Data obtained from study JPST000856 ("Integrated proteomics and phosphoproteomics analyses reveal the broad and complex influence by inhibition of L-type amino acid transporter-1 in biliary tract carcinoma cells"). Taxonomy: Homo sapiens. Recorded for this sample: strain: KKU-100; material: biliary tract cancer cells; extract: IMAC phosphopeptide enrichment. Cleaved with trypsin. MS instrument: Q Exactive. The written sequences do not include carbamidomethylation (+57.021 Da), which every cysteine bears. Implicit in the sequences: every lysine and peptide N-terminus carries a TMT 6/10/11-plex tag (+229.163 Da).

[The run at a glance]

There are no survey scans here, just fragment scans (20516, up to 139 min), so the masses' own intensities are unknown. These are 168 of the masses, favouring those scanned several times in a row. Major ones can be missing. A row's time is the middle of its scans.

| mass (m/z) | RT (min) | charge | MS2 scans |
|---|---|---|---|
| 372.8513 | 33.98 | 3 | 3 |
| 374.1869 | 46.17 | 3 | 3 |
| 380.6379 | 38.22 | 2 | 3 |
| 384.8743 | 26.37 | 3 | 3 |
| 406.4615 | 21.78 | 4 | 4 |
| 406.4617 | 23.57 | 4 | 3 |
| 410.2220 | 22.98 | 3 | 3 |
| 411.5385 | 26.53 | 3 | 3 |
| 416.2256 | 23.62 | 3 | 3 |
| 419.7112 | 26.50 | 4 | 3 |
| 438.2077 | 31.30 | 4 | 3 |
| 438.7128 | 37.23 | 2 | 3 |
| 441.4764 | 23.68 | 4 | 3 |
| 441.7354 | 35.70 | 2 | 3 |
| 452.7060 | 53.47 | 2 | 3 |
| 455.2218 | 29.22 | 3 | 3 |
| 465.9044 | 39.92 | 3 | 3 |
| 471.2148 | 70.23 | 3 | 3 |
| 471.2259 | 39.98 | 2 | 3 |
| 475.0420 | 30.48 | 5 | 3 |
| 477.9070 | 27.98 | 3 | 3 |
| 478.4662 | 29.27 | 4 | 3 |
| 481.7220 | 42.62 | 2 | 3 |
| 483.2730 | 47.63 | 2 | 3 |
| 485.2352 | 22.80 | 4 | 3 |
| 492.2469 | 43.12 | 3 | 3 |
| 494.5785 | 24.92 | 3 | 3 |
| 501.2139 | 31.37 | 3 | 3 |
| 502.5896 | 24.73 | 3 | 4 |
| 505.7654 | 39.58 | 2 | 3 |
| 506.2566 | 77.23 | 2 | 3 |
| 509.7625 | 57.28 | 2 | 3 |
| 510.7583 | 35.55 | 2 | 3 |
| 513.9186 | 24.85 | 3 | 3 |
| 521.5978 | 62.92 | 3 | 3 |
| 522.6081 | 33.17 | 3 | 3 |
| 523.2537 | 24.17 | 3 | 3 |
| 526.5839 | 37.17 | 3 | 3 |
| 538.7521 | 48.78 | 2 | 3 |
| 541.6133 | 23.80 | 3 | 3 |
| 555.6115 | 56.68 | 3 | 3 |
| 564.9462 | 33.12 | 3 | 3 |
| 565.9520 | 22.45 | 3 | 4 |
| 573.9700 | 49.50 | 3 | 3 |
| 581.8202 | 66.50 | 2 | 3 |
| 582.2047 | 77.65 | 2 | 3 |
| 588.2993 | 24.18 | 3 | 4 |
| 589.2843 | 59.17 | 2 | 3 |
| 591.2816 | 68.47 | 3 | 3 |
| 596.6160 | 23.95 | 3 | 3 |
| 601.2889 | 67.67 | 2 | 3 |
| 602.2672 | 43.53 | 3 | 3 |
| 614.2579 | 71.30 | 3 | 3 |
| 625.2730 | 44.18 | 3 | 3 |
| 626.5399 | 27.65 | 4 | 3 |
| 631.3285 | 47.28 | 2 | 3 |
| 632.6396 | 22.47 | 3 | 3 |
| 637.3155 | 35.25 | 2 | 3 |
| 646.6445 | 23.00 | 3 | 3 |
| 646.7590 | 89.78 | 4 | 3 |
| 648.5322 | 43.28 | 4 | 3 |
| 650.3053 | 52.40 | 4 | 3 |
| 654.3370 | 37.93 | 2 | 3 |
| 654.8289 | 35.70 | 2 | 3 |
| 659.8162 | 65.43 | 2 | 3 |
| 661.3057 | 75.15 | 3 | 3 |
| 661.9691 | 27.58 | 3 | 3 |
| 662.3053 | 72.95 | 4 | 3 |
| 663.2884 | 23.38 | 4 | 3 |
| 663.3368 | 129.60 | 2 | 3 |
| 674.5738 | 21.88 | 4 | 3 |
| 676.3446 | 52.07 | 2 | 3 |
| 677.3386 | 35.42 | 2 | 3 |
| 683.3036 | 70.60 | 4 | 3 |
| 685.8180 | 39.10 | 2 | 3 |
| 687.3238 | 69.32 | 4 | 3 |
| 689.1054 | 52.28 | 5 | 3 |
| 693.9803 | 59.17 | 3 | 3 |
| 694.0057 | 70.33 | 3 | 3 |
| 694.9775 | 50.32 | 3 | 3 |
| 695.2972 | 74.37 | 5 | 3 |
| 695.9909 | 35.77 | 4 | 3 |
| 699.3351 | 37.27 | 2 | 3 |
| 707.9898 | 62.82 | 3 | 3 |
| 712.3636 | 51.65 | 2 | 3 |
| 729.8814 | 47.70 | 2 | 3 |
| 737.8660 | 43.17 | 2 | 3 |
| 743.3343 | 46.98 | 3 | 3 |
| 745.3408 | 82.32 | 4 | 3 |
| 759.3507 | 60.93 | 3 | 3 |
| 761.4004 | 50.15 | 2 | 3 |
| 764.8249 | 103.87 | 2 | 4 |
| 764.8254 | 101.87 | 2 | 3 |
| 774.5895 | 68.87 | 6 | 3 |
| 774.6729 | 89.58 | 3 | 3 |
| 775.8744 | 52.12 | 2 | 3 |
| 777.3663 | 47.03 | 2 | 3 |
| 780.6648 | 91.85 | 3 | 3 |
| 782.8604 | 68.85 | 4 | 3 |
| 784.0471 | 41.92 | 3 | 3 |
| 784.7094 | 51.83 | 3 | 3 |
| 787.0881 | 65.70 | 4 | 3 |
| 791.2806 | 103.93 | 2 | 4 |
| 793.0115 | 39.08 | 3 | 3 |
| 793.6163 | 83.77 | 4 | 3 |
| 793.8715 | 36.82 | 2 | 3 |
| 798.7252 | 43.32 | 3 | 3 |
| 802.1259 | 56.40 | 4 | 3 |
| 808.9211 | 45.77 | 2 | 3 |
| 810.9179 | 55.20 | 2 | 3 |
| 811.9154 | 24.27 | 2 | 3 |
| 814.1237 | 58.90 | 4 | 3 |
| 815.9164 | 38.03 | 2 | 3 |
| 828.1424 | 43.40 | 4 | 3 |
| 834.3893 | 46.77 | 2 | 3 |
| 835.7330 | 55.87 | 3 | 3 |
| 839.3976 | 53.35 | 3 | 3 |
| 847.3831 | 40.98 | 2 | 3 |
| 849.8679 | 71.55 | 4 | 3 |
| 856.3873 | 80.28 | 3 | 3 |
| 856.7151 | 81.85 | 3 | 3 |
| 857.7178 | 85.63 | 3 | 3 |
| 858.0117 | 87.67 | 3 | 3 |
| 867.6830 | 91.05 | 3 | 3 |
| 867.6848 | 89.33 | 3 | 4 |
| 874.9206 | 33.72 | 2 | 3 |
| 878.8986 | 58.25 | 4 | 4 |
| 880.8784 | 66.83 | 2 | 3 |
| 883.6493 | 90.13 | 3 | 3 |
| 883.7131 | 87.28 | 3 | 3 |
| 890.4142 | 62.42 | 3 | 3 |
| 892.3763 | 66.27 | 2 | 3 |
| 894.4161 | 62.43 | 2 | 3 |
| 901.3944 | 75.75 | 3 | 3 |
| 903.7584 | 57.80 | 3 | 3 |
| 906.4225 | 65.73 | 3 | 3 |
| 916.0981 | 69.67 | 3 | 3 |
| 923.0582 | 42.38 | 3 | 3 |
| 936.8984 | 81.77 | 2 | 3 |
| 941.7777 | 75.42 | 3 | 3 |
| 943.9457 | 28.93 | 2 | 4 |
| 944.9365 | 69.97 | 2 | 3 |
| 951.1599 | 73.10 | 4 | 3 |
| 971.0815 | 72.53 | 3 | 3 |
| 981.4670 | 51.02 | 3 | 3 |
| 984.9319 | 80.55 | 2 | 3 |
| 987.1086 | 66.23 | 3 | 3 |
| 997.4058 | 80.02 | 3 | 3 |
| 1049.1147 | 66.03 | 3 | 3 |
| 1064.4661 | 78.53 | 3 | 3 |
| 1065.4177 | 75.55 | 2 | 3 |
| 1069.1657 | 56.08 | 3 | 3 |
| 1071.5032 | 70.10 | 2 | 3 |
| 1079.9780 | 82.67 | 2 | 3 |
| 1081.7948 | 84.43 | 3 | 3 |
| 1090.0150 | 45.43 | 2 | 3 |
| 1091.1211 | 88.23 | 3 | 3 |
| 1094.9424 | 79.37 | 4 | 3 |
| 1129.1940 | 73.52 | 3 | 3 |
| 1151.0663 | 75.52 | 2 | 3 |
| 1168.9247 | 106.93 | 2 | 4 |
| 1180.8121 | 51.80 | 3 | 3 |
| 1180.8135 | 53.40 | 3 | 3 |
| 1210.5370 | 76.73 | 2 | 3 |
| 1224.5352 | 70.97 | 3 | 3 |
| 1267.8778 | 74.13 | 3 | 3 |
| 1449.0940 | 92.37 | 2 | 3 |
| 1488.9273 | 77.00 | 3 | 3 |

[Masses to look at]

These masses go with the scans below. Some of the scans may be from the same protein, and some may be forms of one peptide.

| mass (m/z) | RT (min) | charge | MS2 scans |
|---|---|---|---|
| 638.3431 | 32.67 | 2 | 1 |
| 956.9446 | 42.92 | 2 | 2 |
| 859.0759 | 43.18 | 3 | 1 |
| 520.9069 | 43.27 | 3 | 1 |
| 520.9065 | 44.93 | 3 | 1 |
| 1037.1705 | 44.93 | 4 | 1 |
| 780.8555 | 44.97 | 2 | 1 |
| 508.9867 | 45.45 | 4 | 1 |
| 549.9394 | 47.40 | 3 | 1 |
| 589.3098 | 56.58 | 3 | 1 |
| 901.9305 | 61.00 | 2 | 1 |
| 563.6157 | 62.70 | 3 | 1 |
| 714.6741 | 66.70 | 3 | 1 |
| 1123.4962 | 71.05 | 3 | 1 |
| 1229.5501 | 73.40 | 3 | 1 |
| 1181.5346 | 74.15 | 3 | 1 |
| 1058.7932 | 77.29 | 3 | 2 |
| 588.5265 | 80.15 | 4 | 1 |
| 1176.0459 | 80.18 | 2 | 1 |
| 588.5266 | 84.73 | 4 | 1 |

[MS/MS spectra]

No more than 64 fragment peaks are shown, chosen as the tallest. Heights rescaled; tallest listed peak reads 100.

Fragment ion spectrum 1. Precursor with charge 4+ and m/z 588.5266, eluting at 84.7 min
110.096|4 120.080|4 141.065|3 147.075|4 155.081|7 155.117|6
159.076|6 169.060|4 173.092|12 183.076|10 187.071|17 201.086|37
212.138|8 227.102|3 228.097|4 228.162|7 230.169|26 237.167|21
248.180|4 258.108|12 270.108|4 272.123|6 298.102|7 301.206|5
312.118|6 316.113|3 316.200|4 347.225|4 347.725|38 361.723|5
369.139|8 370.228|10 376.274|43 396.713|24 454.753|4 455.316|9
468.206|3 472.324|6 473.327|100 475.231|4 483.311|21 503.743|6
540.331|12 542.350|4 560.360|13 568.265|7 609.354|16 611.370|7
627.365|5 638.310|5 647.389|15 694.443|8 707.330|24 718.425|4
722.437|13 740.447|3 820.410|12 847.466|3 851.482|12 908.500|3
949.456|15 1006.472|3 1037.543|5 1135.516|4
ID: AS[Phospho]LGS[Phospho]LEGEAEAEASSPK [firm]
Protein: Neuroblast differentiation-associated protein AHNAK (AHNAK, Q09666)
Assignments: internal AS-H2O = 141.065, internal AS = 159.076, internal EG-H2O = 169.060, internal EA-CO = 173.092, internal EA-H2O = 183.076, internal EG = 187.071, internal EA = 201.086, intact tag = 230.169, y2++ = 237.167, internal GEA = 258.108, internal AEA = 272.123, internal EGE-H2O = 298.102, b1 = 301.206, internal EGE = 316.113, b2-H3PO4 = 370.228, y1 = 376.274, y2-H2O = 455.316, b2 = 468.206, y2 = 473.327, b3-H3PO4 = 483.311, b4-H3PO4 = 540.331, y3-H2O = 542.350, y3 = 560.360, b4 = 638.310, y4 = 647.389, b5-H3PO4 = 707.330, y5 = 718.425, b6-H3PO4 = 820.410, y6 = 847.466, b7-H3PO4 = 949.456, b8-H3PO4 = 1006.472, b9-H3PO4 = 1135.516

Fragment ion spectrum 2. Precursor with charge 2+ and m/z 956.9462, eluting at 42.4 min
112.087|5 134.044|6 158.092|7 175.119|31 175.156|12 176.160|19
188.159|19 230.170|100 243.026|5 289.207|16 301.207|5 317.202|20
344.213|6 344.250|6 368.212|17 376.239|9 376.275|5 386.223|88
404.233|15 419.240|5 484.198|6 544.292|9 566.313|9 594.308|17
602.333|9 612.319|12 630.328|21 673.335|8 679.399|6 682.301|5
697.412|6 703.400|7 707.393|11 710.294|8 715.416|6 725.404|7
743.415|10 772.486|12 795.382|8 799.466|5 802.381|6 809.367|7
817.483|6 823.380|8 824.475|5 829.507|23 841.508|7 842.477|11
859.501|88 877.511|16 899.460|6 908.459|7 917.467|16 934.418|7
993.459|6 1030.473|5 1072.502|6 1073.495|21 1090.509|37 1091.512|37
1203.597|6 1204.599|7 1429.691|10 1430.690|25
ID: SS[Phospho]PELPPSGGSTTSGSR [good]
Protein: Calcium release-activated calcium channel protein 1 (ORAI1, Q96D31)
Assignments: Imm-R-NH3 = 112.087, y1-NH3 = 158.092, y1 = 175.119, intact tag = 230.170, a1 = 289.207, b1 = 317.202, b2-H3PO4 = 386.223, b2 = 484.198, b4-H3PO4 = 612.319, a4 = 682.301, b4 = 710.294, b5-H3PO4 = 725.404, a5 = 795.382, y9 = 809.367, b5 = 823.380, y11 = 993.459, y12-H2O = 1072.502, y12 = 1090.509, y12 isotope = 1091.512, y13 = 1203.597, y13 isotope = 1204.599, y15 = 1429.691

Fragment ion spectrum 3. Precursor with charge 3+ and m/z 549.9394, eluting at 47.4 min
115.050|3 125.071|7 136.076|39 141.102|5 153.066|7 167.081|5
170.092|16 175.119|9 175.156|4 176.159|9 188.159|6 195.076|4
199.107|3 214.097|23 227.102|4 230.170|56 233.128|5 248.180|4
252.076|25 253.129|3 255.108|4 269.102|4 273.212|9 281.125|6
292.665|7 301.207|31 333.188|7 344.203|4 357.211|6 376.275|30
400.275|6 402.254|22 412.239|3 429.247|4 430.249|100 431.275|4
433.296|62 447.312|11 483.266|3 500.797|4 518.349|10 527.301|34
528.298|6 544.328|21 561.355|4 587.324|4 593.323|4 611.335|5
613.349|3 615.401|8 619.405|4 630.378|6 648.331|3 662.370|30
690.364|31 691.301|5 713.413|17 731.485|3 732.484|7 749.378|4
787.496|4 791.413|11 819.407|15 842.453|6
ID: AEPYETS[Phospho]QGK [fair]; or AEPYET[Phospho]SQGK [speculative]
Localization is not certain.
Protein: Serine/threonine-protein kinase tousled-like 2 (TLK2, Q86UE8)
Assignments for the leading candidate: Imm-Y = 136.076, internal EP-CO = 199.107, internal EP = 227.102, intact tag = 230.170, a1 = 273.212, b1 = 301.207, y1 = 376.275, a2 = 402.254, b2-H2O = 412.239, b2 = 430.249, y2 = 433.296, b3 = 527.301, y3-NH3 = 544.328, y3 = 561.355, y4-H3PO4 = 630.378, a4 = 662.370, b4 = 690.364, a5 = 791.413, b5 = 819.407

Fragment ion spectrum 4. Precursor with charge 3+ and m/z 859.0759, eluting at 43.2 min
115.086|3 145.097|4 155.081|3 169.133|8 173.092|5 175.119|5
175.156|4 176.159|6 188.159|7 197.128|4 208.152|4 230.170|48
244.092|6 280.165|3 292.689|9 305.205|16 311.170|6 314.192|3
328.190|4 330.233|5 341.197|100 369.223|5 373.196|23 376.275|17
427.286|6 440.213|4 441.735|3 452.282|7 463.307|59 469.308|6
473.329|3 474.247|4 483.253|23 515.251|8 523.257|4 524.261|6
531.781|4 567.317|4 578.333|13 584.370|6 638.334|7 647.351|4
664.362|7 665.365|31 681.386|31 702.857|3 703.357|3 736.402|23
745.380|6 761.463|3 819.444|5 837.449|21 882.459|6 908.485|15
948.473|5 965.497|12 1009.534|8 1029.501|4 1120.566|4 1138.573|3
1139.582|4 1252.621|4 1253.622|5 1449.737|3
ID: M[Oxidation]RPN[Deamidated]S[Phospho]NTPVNETATASDSK [good]
Protein: Zinc finger protein 609 (ZNF609, O15014)
Assignments: intact tag = 230.170, internal PVN = 311.170, b4++ = 373.196, y1 = 376.275, internal PVNE = 440.213, y2 = 463.307, b2-CH4SO = 469.308, b7-H3PO4++ = 515.251, y3 = 578.333, y4-H2O = 647.351, y4 = 665.365, b4-CH4SO = 681.386, y5 = 736.402, b4 = 745.380, y6-H2O = 819.444, y6 = 837.449, y7 = 908.485, y8 = 1009.534, b7-H3PO4 = 1029.501, y9-H2O = 1120.566, y9 = 1138.573, y9 isotope = 1139.582, y10 = 1252.621, y10 isotope = 1253.622

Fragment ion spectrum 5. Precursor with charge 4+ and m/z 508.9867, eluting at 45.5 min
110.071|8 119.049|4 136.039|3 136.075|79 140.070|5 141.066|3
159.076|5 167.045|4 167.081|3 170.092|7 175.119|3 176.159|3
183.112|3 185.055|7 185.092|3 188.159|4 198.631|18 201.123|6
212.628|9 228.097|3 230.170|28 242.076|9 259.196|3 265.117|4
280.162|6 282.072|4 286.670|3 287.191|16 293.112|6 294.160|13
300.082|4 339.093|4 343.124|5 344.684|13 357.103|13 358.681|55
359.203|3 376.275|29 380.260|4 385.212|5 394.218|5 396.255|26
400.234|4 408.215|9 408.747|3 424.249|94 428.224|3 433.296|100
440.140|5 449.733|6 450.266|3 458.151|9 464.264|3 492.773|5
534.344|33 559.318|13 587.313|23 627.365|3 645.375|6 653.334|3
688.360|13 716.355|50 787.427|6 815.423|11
ID: GHYEVT[Phospho]GSDDETGK [good]; or GHYEVTGS[Phospho]DDETGK [speculative]
Localization is not certain.
Protein: Neuroblast differentiation-associated protein AHNAK (AHNAK, Q09666)
Assignments for the leading candidate: Imm-H = 110.071, Imm-Y = 136.075, internal TG-H2O = 141.066, internal TG = 159.076, b2++ = 212.628, intact tag = 230.170, a1 = 259.196, internal YE-CO = 265.117, b1 = 287.191, internal YE = 293.112, b3++ = 294.160, b4++ = 358.681, y1 = 376.275, a2 = 396.255, b5++ = 408.215, b2 = 424.249, y2 = 433.296, b6-H3PO4++ = 449.733, y3 = 534.344, a3 = 559.318, b3 = 587.313, y4-H2O = 645.375, a4 = 688.360, b4 = 716.355, a5 = 787.427, b5 = 815.423

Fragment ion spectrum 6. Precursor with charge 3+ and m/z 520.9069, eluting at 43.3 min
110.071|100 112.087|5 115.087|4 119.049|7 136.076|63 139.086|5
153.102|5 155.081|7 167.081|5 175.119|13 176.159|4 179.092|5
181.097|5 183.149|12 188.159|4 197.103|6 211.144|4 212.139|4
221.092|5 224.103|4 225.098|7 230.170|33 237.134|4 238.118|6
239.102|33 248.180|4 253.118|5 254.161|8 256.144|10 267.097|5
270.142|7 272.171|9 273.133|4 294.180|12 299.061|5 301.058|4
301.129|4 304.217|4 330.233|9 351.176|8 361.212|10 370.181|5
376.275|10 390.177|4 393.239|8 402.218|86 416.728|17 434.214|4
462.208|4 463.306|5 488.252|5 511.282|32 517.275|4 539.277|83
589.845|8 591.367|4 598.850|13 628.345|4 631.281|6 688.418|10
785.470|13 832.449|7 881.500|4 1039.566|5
ID: GDHPLT[Phospho]PGSHYA [good]
Protein: Calcium release-activated calcium channel protein 1 (ORAI1, Q96D31)
Assignments: Imm-H = 110.071, Imm-Y = 136.076, internal PG = 155.081, internal PL-CO = 183.149, internal SH-CO = 197.103, internal PL = 211.144, internal SH = 225.098, intact tag = 230.170, y2 = 253.118, b3++ = 270.142, internal HY-CO = 273.133, internal HY = 301.129, y3 = 390.177, b2 = 402.218, b6-H3PO4++ = 416.728, a3 = 511.282, b3 = 539.277, y6 = 631.281, b6-H3PO4 = 832.449

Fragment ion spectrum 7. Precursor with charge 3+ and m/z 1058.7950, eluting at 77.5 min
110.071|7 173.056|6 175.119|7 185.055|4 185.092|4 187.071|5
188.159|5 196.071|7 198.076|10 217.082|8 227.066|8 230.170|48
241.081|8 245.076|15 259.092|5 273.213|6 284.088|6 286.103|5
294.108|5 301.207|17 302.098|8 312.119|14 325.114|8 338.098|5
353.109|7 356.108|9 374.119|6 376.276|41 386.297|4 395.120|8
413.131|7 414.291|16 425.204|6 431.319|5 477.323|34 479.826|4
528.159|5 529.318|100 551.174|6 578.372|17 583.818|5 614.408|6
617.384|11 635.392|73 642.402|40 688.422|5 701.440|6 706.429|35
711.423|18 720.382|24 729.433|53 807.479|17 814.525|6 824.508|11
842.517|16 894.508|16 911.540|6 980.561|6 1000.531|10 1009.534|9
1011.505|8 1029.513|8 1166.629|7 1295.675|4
ID: ALDISLS[Phospho]S[Phospho]GEEDEGDEEDSTAGTTK [good]
Protein: pre-rRNA 2'-O-ribose RNA methyltransferase FTSJ3 (FTSJ3, Q8IY81)
Assignments: internal GD = 173.056, internal GE = 187.071, internal ED-CO = 217.082, internal ED-H2O = 227.066, intact tag = 230.170, internal EE-H2O = 241.081, internal ED = 245.076, internal EE = 259.092, a1 = 273.213, internal DEG-H2O = 284.088, b1 = 301.207, internal DEG = 302.098, internal EED-H2O = 356.108, internal EED = 374.119, y1 = 376.276, a2 = 386.297, b2 = 414.291, y2 = 477.323, b3 = 529.318, y3 = 578.372, a4 = 614.408, y4-H2O = 617.384, y4 = 635.392, b4 = 642.402, y5-H2O = 688.422, a5 = 701.440, y5 = 706.429, b5-H2O = 711.423, b5 = 729.433, y6 = 807.479, a6 = 814.525, b6-H2O = 824.508, b6 = 842.517, y7 = 894.508, b7-H3PO4 = 911.540

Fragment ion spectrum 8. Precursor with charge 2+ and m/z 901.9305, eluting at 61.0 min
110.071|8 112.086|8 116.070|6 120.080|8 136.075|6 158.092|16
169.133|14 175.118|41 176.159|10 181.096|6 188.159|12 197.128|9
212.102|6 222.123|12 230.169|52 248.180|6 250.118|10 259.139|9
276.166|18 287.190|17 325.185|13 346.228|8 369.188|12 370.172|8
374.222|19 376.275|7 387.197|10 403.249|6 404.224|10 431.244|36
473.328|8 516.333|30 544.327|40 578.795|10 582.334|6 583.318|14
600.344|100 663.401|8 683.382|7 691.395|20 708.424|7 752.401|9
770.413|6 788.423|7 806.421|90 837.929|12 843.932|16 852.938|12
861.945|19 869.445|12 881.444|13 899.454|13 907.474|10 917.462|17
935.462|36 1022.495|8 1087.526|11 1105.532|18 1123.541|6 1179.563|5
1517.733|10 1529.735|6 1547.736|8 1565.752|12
ID: GSGIFDEST[Phospho]PVQTR [firm]
Protein: Jupiter microtubule associated homolog 2 (JPT2, Q9H910)
Assignments: Imm-R-NH3 = 112.086, Imm-F = 120.080, y1-NH3 = 158.092, internal PV-CO = 169.133, y1 = 175.118, internal PV = 197.128, intact tag = 230.169, y2-NH3 = 259.139, y2 = 276.166, b1 = 287.190, internal PVQ = 325.185, a2 = 346.228, b2 = 374.222, y3-NH3 = 387.197, a3 = 403.249, y3 = 404.224, b3 = 431.244, a4 = 516.333, b4 = 544.327, y5-H2O = 582.334, y5-NH3 = 583.318, y5 = 600.344, a5 = 663.401, y6-H3PO4 = 683.382, b5 = 691.395, y7-H3PO4 = 770.413, b6 = 806.421, precursor-H3PO4++ = 852.938, y8-H3PO4 = 899.454, a7 = 907.474, b7-H2O = 917.462, b7 = 935.462, b8 = 1022.495, b9-H3PO4 = 1105.532

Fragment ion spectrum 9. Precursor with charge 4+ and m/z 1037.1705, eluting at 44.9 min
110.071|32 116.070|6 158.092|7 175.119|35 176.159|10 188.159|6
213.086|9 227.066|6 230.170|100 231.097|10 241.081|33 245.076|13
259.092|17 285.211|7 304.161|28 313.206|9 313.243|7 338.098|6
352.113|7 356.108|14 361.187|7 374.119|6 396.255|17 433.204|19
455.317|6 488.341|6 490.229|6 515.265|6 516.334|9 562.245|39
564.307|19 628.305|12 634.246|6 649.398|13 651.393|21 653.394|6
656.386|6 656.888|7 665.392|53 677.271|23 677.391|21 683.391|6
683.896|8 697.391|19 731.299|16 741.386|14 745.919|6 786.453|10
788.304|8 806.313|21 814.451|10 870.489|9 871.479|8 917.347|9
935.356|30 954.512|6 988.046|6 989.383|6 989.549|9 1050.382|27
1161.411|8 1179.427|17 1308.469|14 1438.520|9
ID: M[Oxidation]HNLHGTKPPPS[Phospho]EGS[Phospho]DEEEEEEDEEDEEER isolated at M+2 [good]
Protein: Glutamate-rich WD repeat-containing protein 1 (GRWD1, Q9BQ67)
Assignments: Imm-H = 110.071, y1-NH3 = 158.092, y1 = 175.119, intact tag = 230.170, y2 = 304.161, internal DEE-H2O = 356.108, internal DEE = 374.119, y3 = 433.204, internal GTK = 516.334, y4 = 562.245, b3-CH4SO = 564.307, b3 = 628.305, internal HGTK = 653.394, y5 = 677.271, b4-CH4SO = 677.391, b8++ = 697.391, b4 = 741.386, b9++ = 745.919, y6-H2O = 788.304, y6 = 806.313, b5-CH4SO = 814.451, y7-H2O = 917.347, y7 = 935.356, y8 = 1050.382, y9-H2O = 1161.411, y9 = 1179.427, y10 = 1308.469

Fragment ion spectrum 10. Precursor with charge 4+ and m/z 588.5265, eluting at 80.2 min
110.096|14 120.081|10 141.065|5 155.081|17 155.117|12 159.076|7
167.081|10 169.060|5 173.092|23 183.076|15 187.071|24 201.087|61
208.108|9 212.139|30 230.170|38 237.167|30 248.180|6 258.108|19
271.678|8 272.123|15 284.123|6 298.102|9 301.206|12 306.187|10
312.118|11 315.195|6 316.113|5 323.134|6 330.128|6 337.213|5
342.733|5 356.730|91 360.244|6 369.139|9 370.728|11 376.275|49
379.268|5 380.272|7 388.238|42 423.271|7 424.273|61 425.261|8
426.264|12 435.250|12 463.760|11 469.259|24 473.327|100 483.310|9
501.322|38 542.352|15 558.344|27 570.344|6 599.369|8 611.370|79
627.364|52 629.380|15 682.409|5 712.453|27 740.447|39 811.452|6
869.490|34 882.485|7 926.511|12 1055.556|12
The same precursor as scan 1, but 5 min earlier. A modification may sit on another residue here, which would move the fragments between the two sites. The peaks in common include scan 1's b1, y1, y2 and y2++.
ID: ASLGS[Phospho]LEGEAEAEASS[Phospho]PK [firm]
Protein: Neuroblast differentiation-associated protein AHNAK (AHNAK, Q09666)
Assignments: intact tag = 230.170, y2++ = 237.167, internal GEA = 258.108, y3-H3PO4++ = 271.678, internal AEA = 272.123, internal EGE-H2O = 298.102, b1 = 301.206, internal EAE-H2O = 312.118, y4-H3PO4++ = 315.195, internal EGE = 316.113, internal EAE = 330.128, a2 = 360.244, y1 = 376.275, b2 = 388.238, y2 = 473.327, b3-H2O = 483.310, b3 = 501.322, y3-H3PO4 = 542.352, b4 = 558.344, b5-H3PO4 = 627.364, y4-H3PO4 = 629.380, b6-H3PO4 = 740.447, b7-H3PO4 = 869.490, b8-H3PO4 = 926.511, b9-H3PO4 = 1055.556

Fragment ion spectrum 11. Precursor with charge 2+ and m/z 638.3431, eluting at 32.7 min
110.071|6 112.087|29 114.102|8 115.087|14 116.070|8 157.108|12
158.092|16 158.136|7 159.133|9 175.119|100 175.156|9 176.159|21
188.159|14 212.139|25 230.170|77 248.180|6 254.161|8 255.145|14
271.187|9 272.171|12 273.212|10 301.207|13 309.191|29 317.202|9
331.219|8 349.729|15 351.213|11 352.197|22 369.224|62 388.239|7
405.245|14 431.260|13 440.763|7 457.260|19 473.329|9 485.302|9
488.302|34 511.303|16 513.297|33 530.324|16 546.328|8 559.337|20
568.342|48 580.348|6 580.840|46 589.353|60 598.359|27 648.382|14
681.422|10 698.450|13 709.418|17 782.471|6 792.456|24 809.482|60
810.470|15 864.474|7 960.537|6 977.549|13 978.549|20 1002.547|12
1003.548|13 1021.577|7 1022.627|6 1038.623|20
ID: SGRPVT[Phospho]PPR [firm]
Protein: Serine/threonine-protein phosphatase PP1-beta catalytic subunit (PPP1CB, P62140)
Assignments: Imm-R-NH3 = 112.087, y1-H2O = 157.108, y1-NH3 = 158.092, y1 = 175.119, intact tag = 230.170, y2-H2O = 254.161, y2-NH3 = 255.145, y2 = 272.171, b1 = 317.202, y3-H2O = 351.213, y3-NH3 = 352.197, y3 = 369.224, b6-H3PO4++ = 405.245, y8-H3PO4++ = 431.260, b3-NH3 = 513.297, b3 = 530.324, precursor-H3PO4++ = 589.353, y6-H3PO4 = 648.382, b5-NH3 = 709.418, b6-H3PO4 = 809.482

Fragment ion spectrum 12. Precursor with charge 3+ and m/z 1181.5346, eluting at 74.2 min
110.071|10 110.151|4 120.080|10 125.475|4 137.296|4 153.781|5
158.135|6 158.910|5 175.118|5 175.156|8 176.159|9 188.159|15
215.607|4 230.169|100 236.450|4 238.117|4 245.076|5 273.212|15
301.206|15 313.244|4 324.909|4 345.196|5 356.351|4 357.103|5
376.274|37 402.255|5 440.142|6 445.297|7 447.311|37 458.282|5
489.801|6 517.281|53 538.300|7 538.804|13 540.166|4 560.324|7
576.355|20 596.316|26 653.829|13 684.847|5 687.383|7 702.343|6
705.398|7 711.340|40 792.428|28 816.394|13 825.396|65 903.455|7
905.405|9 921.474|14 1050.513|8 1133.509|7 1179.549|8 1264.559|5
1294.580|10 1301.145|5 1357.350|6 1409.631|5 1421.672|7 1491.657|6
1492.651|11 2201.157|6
ID: ATDSKDDDDIDLFGS[Phospho]DDEEESEEAK [firm]
Protein: Elongation factor 1-beta (EEF1B2, P24534)
Assignments: Imm-F = 120.080, intact tag = 230.169, internal DE = 245.076, a1 = 273.212, b1 = 301.206, y1 = 376.274, b2 = 402.255, internal SK = 445.297, y2 = 447.311, b3 = 517.281, b6++ = 538.804, internal DSK = 560.324, y3 = 576.355, b7++ = 596.316, b8++ = 653.829, y4-H2O = 687.383, b9-H2O++ = 702.343, y4 = 705.398, b9++ = 711.340, y5 = 792.428, b11-H2O++ = 816.394, b11++ = 825.396, y6-H2O = 903.455, y6 = 921.474, y7 = 1050.513, y8 = 1179.549, y9 = 1294.580, b9 = 1421.672

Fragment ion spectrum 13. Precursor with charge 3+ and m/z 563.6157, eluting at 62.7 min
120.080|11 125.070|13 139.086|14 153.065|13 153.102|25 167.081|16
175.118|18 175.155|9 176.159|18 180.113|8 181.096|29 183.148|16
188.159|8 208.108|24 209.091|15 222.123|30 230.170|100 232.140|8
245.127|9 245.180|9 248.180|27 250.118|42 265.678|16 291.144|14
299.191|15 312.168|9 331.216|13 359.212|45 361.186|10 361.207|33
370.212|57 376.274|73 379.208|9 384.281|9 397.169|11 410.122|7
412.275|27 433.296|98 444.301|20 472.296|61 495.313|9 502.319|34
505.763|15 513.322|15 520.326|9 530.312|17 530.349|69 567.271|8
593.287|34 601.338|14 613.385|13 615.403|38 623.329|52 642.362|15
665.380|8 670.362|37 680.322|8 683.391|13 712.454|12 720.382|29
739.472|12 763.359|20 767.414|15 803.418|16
ID: ELES[Phospho]PLT[Phospho]PGK [firm]
Protein: Zinc finger protein 609 (ZNF609, O15014)
Assignments: intact tag = 230.170, y3++ = 265.678, a1 = 331.216, b1 = 359.212, y1 = 376.274, y2 = 433.296, a2 = 444.301, b2 = 472.296, y3-NH3 = 513.322, y3 = 530.349, b3 = 601.338, y4-H3PO4 = 613.385, b4-H3PO4 = 670.362, b5-H3PO4 = 767.414

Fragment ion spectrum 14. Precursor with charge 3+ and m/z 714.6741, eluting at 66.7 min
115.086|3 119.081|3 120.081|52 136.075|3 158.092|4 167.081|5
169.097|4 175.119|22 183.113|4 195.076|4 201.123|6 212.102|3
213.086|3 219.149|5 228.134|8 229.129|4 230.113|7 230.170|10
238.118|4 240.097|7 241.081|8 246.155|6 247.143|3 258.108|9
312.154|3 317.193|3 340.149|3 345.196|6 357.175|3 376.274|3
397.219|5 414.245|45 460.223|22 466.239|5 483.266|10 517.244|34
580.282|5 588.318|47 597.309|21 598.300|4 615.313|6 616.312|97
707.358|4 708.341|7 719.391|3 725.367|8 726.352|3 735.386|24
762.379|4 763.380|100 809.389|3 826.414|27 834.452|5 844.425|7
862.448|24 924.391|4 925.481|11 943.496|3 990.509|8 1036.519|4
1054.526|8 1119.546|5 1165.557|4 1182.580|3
ID: DDGVFVQEVTQNS[Phospho]PAAR [good]
Protein: Neuroblast differentiation-associated protein AHNAK (AHNAK, Q09666)
Assignments: Imm-F = 120.081, y1-NH3 = 158.092, internal PA = 169.097, y1 = 175.119, internal VT-H2O = 183.113, internal VT = 201.123, internal TQ-H2O = 212.102, internal VF-CO = 219.149, internal VQ = 228.134, y2-NH3 = 229.129, internal TQ = 230.113, intact tag = 230.170, internal QE-H2O = 240.097, y2 = 246.155, internal VF = 247.143, internal QE = 258.108, y3 = 317.193, b1 = 345.196, internal VQE = 357.175, y4-NH3 = 397.219, y4 = 414.245, b2 = 460.223, y5-H3PO4 = 483.266, b3 = 517.244, a4 = 588.318, y6-H3PO4 = 597.309, b4-H2O = 598.300, b4 = 616.312, y7-H3PO4 = 725.367, a5 = 735.386, b5 = 763.380, y8-H3PO4 = 826.414, a6 = 834.452, b6 = 862.448, y8 = 924.391, y9-H3PO4 = 925.481, b7 = 990.509, y10-H3PO4 = 1054.526, b8 = 1119.546, y11-H3PO4 = 1182.580

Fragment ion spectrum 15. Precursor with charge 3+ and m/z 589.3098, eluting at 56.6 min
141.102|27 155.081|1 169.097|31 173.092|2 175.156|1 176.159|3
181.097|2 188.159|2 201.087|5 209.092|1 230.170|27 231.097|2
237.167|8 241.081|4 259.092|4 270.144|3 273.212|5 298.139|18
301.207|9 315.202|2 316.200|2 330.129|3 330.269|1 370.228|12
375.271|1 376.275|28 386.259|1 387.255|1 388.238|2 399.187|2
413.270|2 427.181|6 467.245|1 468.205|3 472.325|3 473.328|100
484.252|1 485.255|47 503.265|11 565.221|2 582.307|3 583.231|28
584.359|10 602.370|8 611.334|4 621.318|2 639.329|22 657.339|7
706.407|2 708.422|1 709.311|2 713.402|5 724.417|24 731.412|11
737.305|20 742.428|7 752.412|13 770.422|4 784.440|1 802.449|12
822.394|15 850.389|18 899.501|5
ID: DT[Phospho]GLTAAPQEPK [tentative]; or DTGLT[Phospho]AAPQEPK [speculative]
Localization is not certain.
Protein: Capping protein-inhibiting regulator of actin dynamics (CRACD, Q6ZU35), if the peptide is right
Assignments for the leading candidate: internal AP-CO = 141.102, internal TA-H2O = 155.081, internal AP = 169.097, internal TA = 173.092, intact tag = 230.170, y2++ = 237.167, y1 = 376.275, y2 = 473.328, b3-H3PO4 = 485.255, b3-H2O = 565.221, b3 = 583.231, y3-H2O = 584.359, y3 = 602.370, y4-NH3 = 713.402, b6-H3PO4 = 770.422, b6-H2O = 850.389

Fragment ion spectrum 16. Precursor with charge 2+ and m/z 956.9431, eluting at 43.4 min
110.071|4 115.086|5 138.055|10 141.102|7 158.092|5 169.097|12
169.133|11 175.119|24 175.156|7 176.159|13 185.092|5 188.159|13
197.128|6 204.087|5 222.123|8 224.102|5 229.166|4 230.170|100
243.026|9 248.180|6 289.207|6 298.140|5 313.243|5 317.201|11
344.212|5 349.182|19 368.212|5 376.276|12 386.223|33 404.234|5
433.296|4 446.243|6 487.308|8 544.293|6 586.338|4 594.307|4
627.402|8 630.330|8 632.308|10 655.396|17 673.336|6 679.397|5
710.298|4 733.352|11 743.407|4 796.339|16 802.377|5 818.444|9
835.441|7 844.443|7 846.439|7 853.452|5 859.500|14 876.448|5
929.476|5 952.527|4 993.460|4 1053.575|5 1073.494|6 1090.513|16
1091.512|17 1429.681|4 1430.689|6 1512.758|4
Same precursor as scan 2. The peaks in common include scan 2's b1, b4, y1, y11, y12 and y15.
ID: SS[Phospho]PELPPSGGSTTSGSR [good]
Protein: Calcium release-activated calcium channel protein 1 (ORAI1, Q96D31)
Assignments: y1-NH3 = 158.092, y1 = 175.119, intact tag = 230.170, a1 = 289.207, b1 = 317.201, b2-H3PO4 = 386.223, b4 = 710.298, y11 = 993.460, y12-NH3 = 1073.494, y12 = 1090.513, y12 isotope = 1091.512, y15 = 1429.681, y15 isotope = 1430.689

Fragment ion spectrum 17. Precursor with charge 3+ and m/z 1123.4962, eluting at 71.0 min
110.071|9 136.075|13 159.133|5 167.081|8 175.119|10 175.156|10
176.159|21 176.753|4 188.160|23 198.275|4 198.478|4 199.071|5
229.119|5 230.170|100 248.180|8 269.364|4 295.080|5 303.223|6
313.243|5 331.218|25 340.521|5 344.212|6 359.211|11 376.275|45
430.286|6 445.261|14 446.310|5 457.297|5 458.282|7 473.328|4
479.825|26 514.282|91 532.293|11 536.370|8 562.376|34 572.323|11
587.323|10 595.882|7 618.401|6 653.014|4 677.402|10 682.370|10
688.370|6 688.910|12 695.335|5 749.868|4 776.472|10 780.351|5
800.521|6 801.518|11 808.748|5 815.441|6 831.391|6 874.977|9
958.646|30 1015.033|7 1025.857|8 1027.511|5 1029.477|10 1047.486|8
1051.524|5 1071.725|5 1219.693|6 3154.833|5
ID: TNS[Phospho]PAYS[Phospho]DIS[Phospho]DAGEDGEGKVDSVK [speculative]; or TNS[Phospho]PAY[Phospho]S[Phospho]DISDAGEDGEGKVDSVK [speculative]; or TNS[Phospho]PAY[Phospho]SDIS[Phospho]DAGEDGEGKVDSVK [speculative]
Localization is not certain.
Protein: Zinc finger protein 609 (ZNF609, O15014)
Assignments for the leading candidate: Imm-Y = 136.075, intact tag = 230.170, a1 = 303.223, b1 = 331.218, y1 = 376.275, b2 = 445.261, b3-H3PO4 = 514.282, y3 = 562.376, y7++ = 595.882, y4 = 677.402, b5-H3PO4 = 682.370, y9++ = 688.910, y5 = 776.472, b5 = 780.351, y13++ = 874.977

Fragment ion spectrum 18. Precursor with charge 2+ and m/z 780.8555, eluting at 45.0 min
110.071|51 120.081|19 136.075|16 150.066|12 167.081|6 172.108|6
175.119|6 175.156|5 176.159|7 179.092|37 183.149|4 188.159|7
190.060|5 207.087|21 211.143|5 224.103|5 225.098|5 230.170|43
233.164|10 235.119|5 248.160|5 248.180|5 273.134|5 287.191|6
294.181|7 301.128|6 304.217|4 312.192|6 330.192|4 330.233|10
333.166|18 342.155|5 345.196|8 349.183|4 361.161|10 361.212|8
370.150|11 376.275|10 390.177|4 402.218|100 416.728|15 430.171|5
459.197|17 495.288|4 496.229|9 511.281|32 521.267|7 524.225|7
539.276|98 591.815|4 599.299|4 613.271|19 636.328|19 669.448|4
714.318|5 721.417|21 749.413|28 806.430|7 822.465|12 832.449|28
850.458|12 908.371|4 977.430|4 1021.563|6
The same neutral mass as scan 6, in a different charge state, but 2 min later. A modification may sit on another residue here, which would move the fragments between the two sites. The peaks in common include scan 6's b2, b3 and y3.
ID: GDHPLTPGS[Phospho]HYA [good]; or GDHPLT[Phospho]PGSHYA [speculative]
Localization is not certain.
Protein: Calcium release-activated calcium channel protein 1 (ORAI1, Q96D31)
Assignments for the leading candidate: Imm-H = 110.071, Imm-Y = 136.075, internal PL-CO = 183.149, internal PL = 211.143, intact tag = 230.170, internal HP = 235.119, internal HY-CO = 273.134, b1 = 287.191, internal PLT-H2O = 294.181, internal HY = 301.128, internal PLT = 312.192, y3 = 390.177, b2 = 402.218, b6-H2O++ = 416.728, y4-H3PO4 = 459.197, a3 = 511.281, b3-H2O = 521.267, b3 = 539.276, y6-H3PO4 = 613.271, b4 = 636.328, y7-H3PO4 = 714.318, a5 = 721.417, b5 = 749.413, a6 = 822.465, b6-H2O = 832.449, b6 = 850.458

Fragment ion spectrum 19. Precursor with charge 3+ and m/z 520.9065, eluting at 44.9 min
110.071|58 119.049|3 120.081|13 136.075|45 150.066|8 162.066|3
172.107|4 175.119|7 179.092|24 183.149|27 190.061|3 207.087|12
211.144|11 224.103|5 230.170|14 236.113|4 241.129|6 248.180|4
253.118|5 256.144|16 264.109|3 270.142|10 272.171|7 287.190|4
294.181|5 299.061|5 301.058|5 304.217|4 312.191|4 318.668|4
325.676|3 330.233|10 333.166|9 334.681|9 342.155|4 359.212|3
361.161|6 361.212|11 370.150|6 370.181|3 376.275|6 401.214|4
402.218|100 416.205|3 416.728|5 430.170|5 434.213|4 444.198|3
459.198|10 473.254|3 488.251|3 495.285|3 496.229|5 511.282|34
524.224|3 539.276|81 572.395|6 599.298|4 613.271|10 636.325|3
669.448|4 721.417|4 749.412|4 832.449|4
Same precursor as scan 6, but 2 min later. Shared peaks include scan 6's b2, b3, b3++ and y2.
ID: GDHPLT[Phospho]PGSHYA [good]; or GDHPLTPGS[Phospho]HYA [speculative]
Localization is not certain.
Protein: Calcium release-activated calcium channel protein 1 (ORAI1, Q96D31)
Assignments for the leading candidate: Imm-H = 110.071, Imm-Y = 136.075, internal PL-CO = 183.149, internal PL = 211.144, intact tag = 230.170, y2 = 253.118, b3++ = 270.142, b1 = 287.190, b4++ = 318.668, b2 = 402.218, b6-H3PO4++ = 416.728, y4-H2O = 459.198, precursor-H3PO4+++ = 488.251, a3 = 511.282, b3 = 539.276, y6-H2O = 613.271, b4 = 636.325, a5 = 721.417, b5 = 749.412, b6-H3PO4 = 832.449

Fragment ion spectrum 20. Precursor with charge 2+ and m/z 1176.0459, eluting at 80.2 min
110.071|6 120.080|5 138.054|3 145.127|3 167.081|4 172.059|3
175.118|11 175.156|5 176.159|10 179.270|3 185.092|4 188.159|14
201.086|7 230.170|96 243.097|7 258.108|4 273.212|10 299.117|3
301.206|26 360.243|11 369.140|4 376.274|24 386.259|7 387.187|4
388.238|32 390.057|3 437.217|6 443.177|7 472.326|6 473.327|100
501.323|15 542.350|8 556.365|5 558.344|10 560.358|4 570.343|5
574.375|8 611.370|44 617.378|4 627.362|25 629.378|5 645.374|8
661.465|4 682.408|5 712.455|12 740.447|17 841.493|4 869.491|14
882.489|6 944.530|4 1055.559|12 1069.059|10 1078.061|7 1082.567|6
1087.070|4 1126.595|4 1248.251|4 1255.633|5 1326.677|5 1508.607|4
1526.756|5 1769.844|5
Same neutral mass as scan 1, at another charge, but 5 min earlier. A modification may sit on another residue here, which would move the fragments between the two sites. The peaks in common include scan 1's b1, y1, y2 and y3.
ID: ASLGS[Phospho]LEGEAEAEAS[Phospho]SPK [tentative]; or ASLGS[Phospho]LEGEAEAEASS[Phospho]PK [tentative]
Localization is not certain.
Protein: Neuroblast differentiation-associated protein AHNAK (AHNAK, Q09666)
Assignments for the leading candidate: internal SP-H2O = 167.081, internal SP = 185.092, internal EA = 201.086, intact tag = 230.170, internal GEA = 258.108, a1 = 273.212, b1 = 301.206, a2 = 360.243, y1 = 376.274, b2 = 388.238, y2 = 473.327, b3 = 501.323, y3-H2O = 542.350, b4 = 558.344, y3 = 560.358, b5-H3PO4 = 627.362, y4-H3PO4 = 629.378, b6-H3PO4 = 740.447, b7-H3PO4 = 869.491, b9-H3PO4 = 1055.559, b10-H3PO4 = 1126.595, b11-H3PO4 = 1255.633, b12-H3PO4 = 1326.677, b14-H3PO4 = 1526.756

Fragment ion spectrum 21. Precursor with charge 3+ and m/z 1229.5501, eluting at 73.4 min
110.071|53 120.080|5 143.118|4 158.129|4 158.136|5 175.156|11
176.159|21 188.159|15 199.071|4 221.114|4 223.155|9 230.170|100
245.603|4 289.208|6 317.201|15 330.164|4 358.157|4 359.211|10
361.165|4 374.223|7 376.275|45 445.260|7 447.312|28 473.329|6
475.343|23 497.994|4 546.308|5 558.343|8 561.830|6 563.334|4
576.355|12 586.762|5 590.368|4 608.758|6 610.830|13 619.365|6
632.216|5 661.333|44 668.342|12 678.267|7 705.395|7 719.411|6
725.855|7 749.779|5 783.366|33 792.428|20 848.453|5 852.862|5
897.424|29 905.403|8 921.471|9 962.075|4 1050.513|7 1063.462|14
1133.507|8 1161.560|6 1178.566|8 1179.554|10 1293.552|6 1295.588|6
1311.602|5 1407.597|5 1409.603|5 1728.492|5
Against scan 12, the neutral mass is about 144.05 Da heavier. Shared peaks include scan 12's y1, y2, y3, y4, y5, y6, y7 and y8. Moved by the same mass, divided by the ion's charge: that scan's b1 to 445.260 (b3 here), b2 to 546.308 (b4 here), b3 to 661.333 (b5 here), b6++ to 610.830 (b8++ here), b7++ to 668.342 (b9++ here).
ID: SGATDSKDDDDIDLFGS[Phospho]DDEEESEEAK [firm]
Protein: Elongation factor 1-beta (EEF1B2, P24534)
Assignments: Imm-F = 120.080, intact tag = 230.170, a1 = 289.208, b1 = 317.201, b2 = 374.223, y1 = 376.275, b3 = 445.260, y2 = 447.312, b4 = 546.308, y3-H2O = 558.343, y3 = 576.355, b8++ = 610.830, b5 = 661.333, b9++ = 668.342, y4 = 705.395, b10++ = 725.855, b11++ = 783.366, y5 = 792.428, b13++ = 897.424, y6 = 921.471, y7 = 1050.513, y8 = 1179.554, y10 = 1409.603

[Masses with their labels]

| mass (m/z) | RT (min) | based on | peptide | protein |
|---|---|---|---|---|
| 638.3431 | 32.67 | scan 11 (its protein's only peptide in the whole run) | SGRPVT[Phospho]PPR | PPP1CB (rests on one peptide) |
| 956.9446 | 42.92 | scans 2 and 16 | SS[Phospho]PELPPSGGSTTSGSR | ORAI1 |
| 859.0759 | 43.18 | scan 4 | M[Oxidation]RPN[Deamidated]S[Phospho]NTPVNETATASDSK | ZNF609 |
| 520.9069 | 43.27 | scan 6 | GDHPLT[Phospho]PGSHYA | ORAI1 |
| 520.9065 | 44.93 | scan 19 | GDHPLT[Phospho]PGSHYA (site uncertain) | ORAI1 |
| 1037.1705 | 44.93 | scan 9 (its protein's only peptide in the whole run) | M[Oxidation]HNLHGTKPPPS[Phospho]EGS[Phospho]DEEEEEEDEEDEEER isolated at M+2 | GRWD1 (rests on one peptide) |
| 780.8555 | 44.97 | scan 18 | GDHPLTPGS[Phospho]HYA (site uncertain) | ORAI1 |
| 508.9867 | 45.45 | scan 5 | GHYEVT[Phospho]GSDDETGK (site uncertain) | AHNAK |
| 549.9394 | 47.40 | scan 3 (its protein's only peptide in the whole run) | AEPYETS[Phospho]QGK (site uncertain) | TLK2 (rests on one peptide) |
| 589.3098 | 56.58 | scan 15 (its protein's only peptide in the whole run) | DT[Phospho]GLTAAPQEPK (uncertain) | CRACD, if the peptide is right (rests on one peptide) |
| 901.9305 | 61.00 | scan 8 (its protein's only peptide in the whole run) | GSGIFDEST[Phospho]PVQTR | JPT2 (rests on one peptide) |
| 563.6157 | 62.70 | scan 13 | ELES[Phospho]PLT[Phospho]PGK | ZNF609 |
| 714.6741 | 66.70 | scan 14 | DDGVFVQEVTQNS[Phospho]PAAR | AHNAK |
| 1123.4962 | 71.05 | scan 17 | TNS[Phospho]PAYS[Phospho]DIS[Phospho]DAGEDGEGKVDSVK (site uncertain) | ZNF609 |
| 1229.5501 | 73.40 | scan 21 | SGATDSKDDDDIDLFGS[Phospho]DDEEESEEAK | EEF1B2 |
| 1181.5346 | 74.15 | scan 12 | ATDSKDDDDIDLFGS[Phospho]DDEEESEEAK | EEF1B2 |
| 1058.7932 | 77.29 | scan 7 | ALDISLS[Phospho]S[Phospho]GEEDEGDEEDSTAGTTK | FTSJ3 |
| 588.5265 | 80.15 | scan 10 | ASLGS[Phospho]LEGEAEAEASS[Phospho]PK | AHNAK |
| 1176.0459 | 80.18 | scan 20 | ASLGS[Phospho]LEGEAEAEAS[Phospho]SPK (site uncertain) | AHNAK |
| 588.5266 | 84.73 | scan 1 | AS[Phospho]LGS[Phospho]LEGEAEAEASSPK | AHNAK |

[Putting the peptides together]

- Scans 1, 5, 10, 14 and 20: 3 peptides of Neuroblast differentiation-associated protein AHNAK (AHNAK, Q09666). These scans cover residues 29-45, 5748-5765 and 5834-5847 of its 5890 residues.
- Scans 2, 6, 16, 18 and 19: 2 peptides of Calcium release-activated calcium channel protein 1 (ORAI1, Q96D31). These scans cover residues 12-28 and 290-301 of its 301 residues.
- Scans 4, 13 and 17: 3 peptides of Zinc finger protein 609 (ZNF609, O15014). These scans cover residues 375-393, 740-749 and 840-863 of its 1411 residues.
- Scans 12 and 21: 2 peptides of Elongation factor 1-beta (EEF1B2, P24534). These scans cover residues 90-116 of its 225 residues.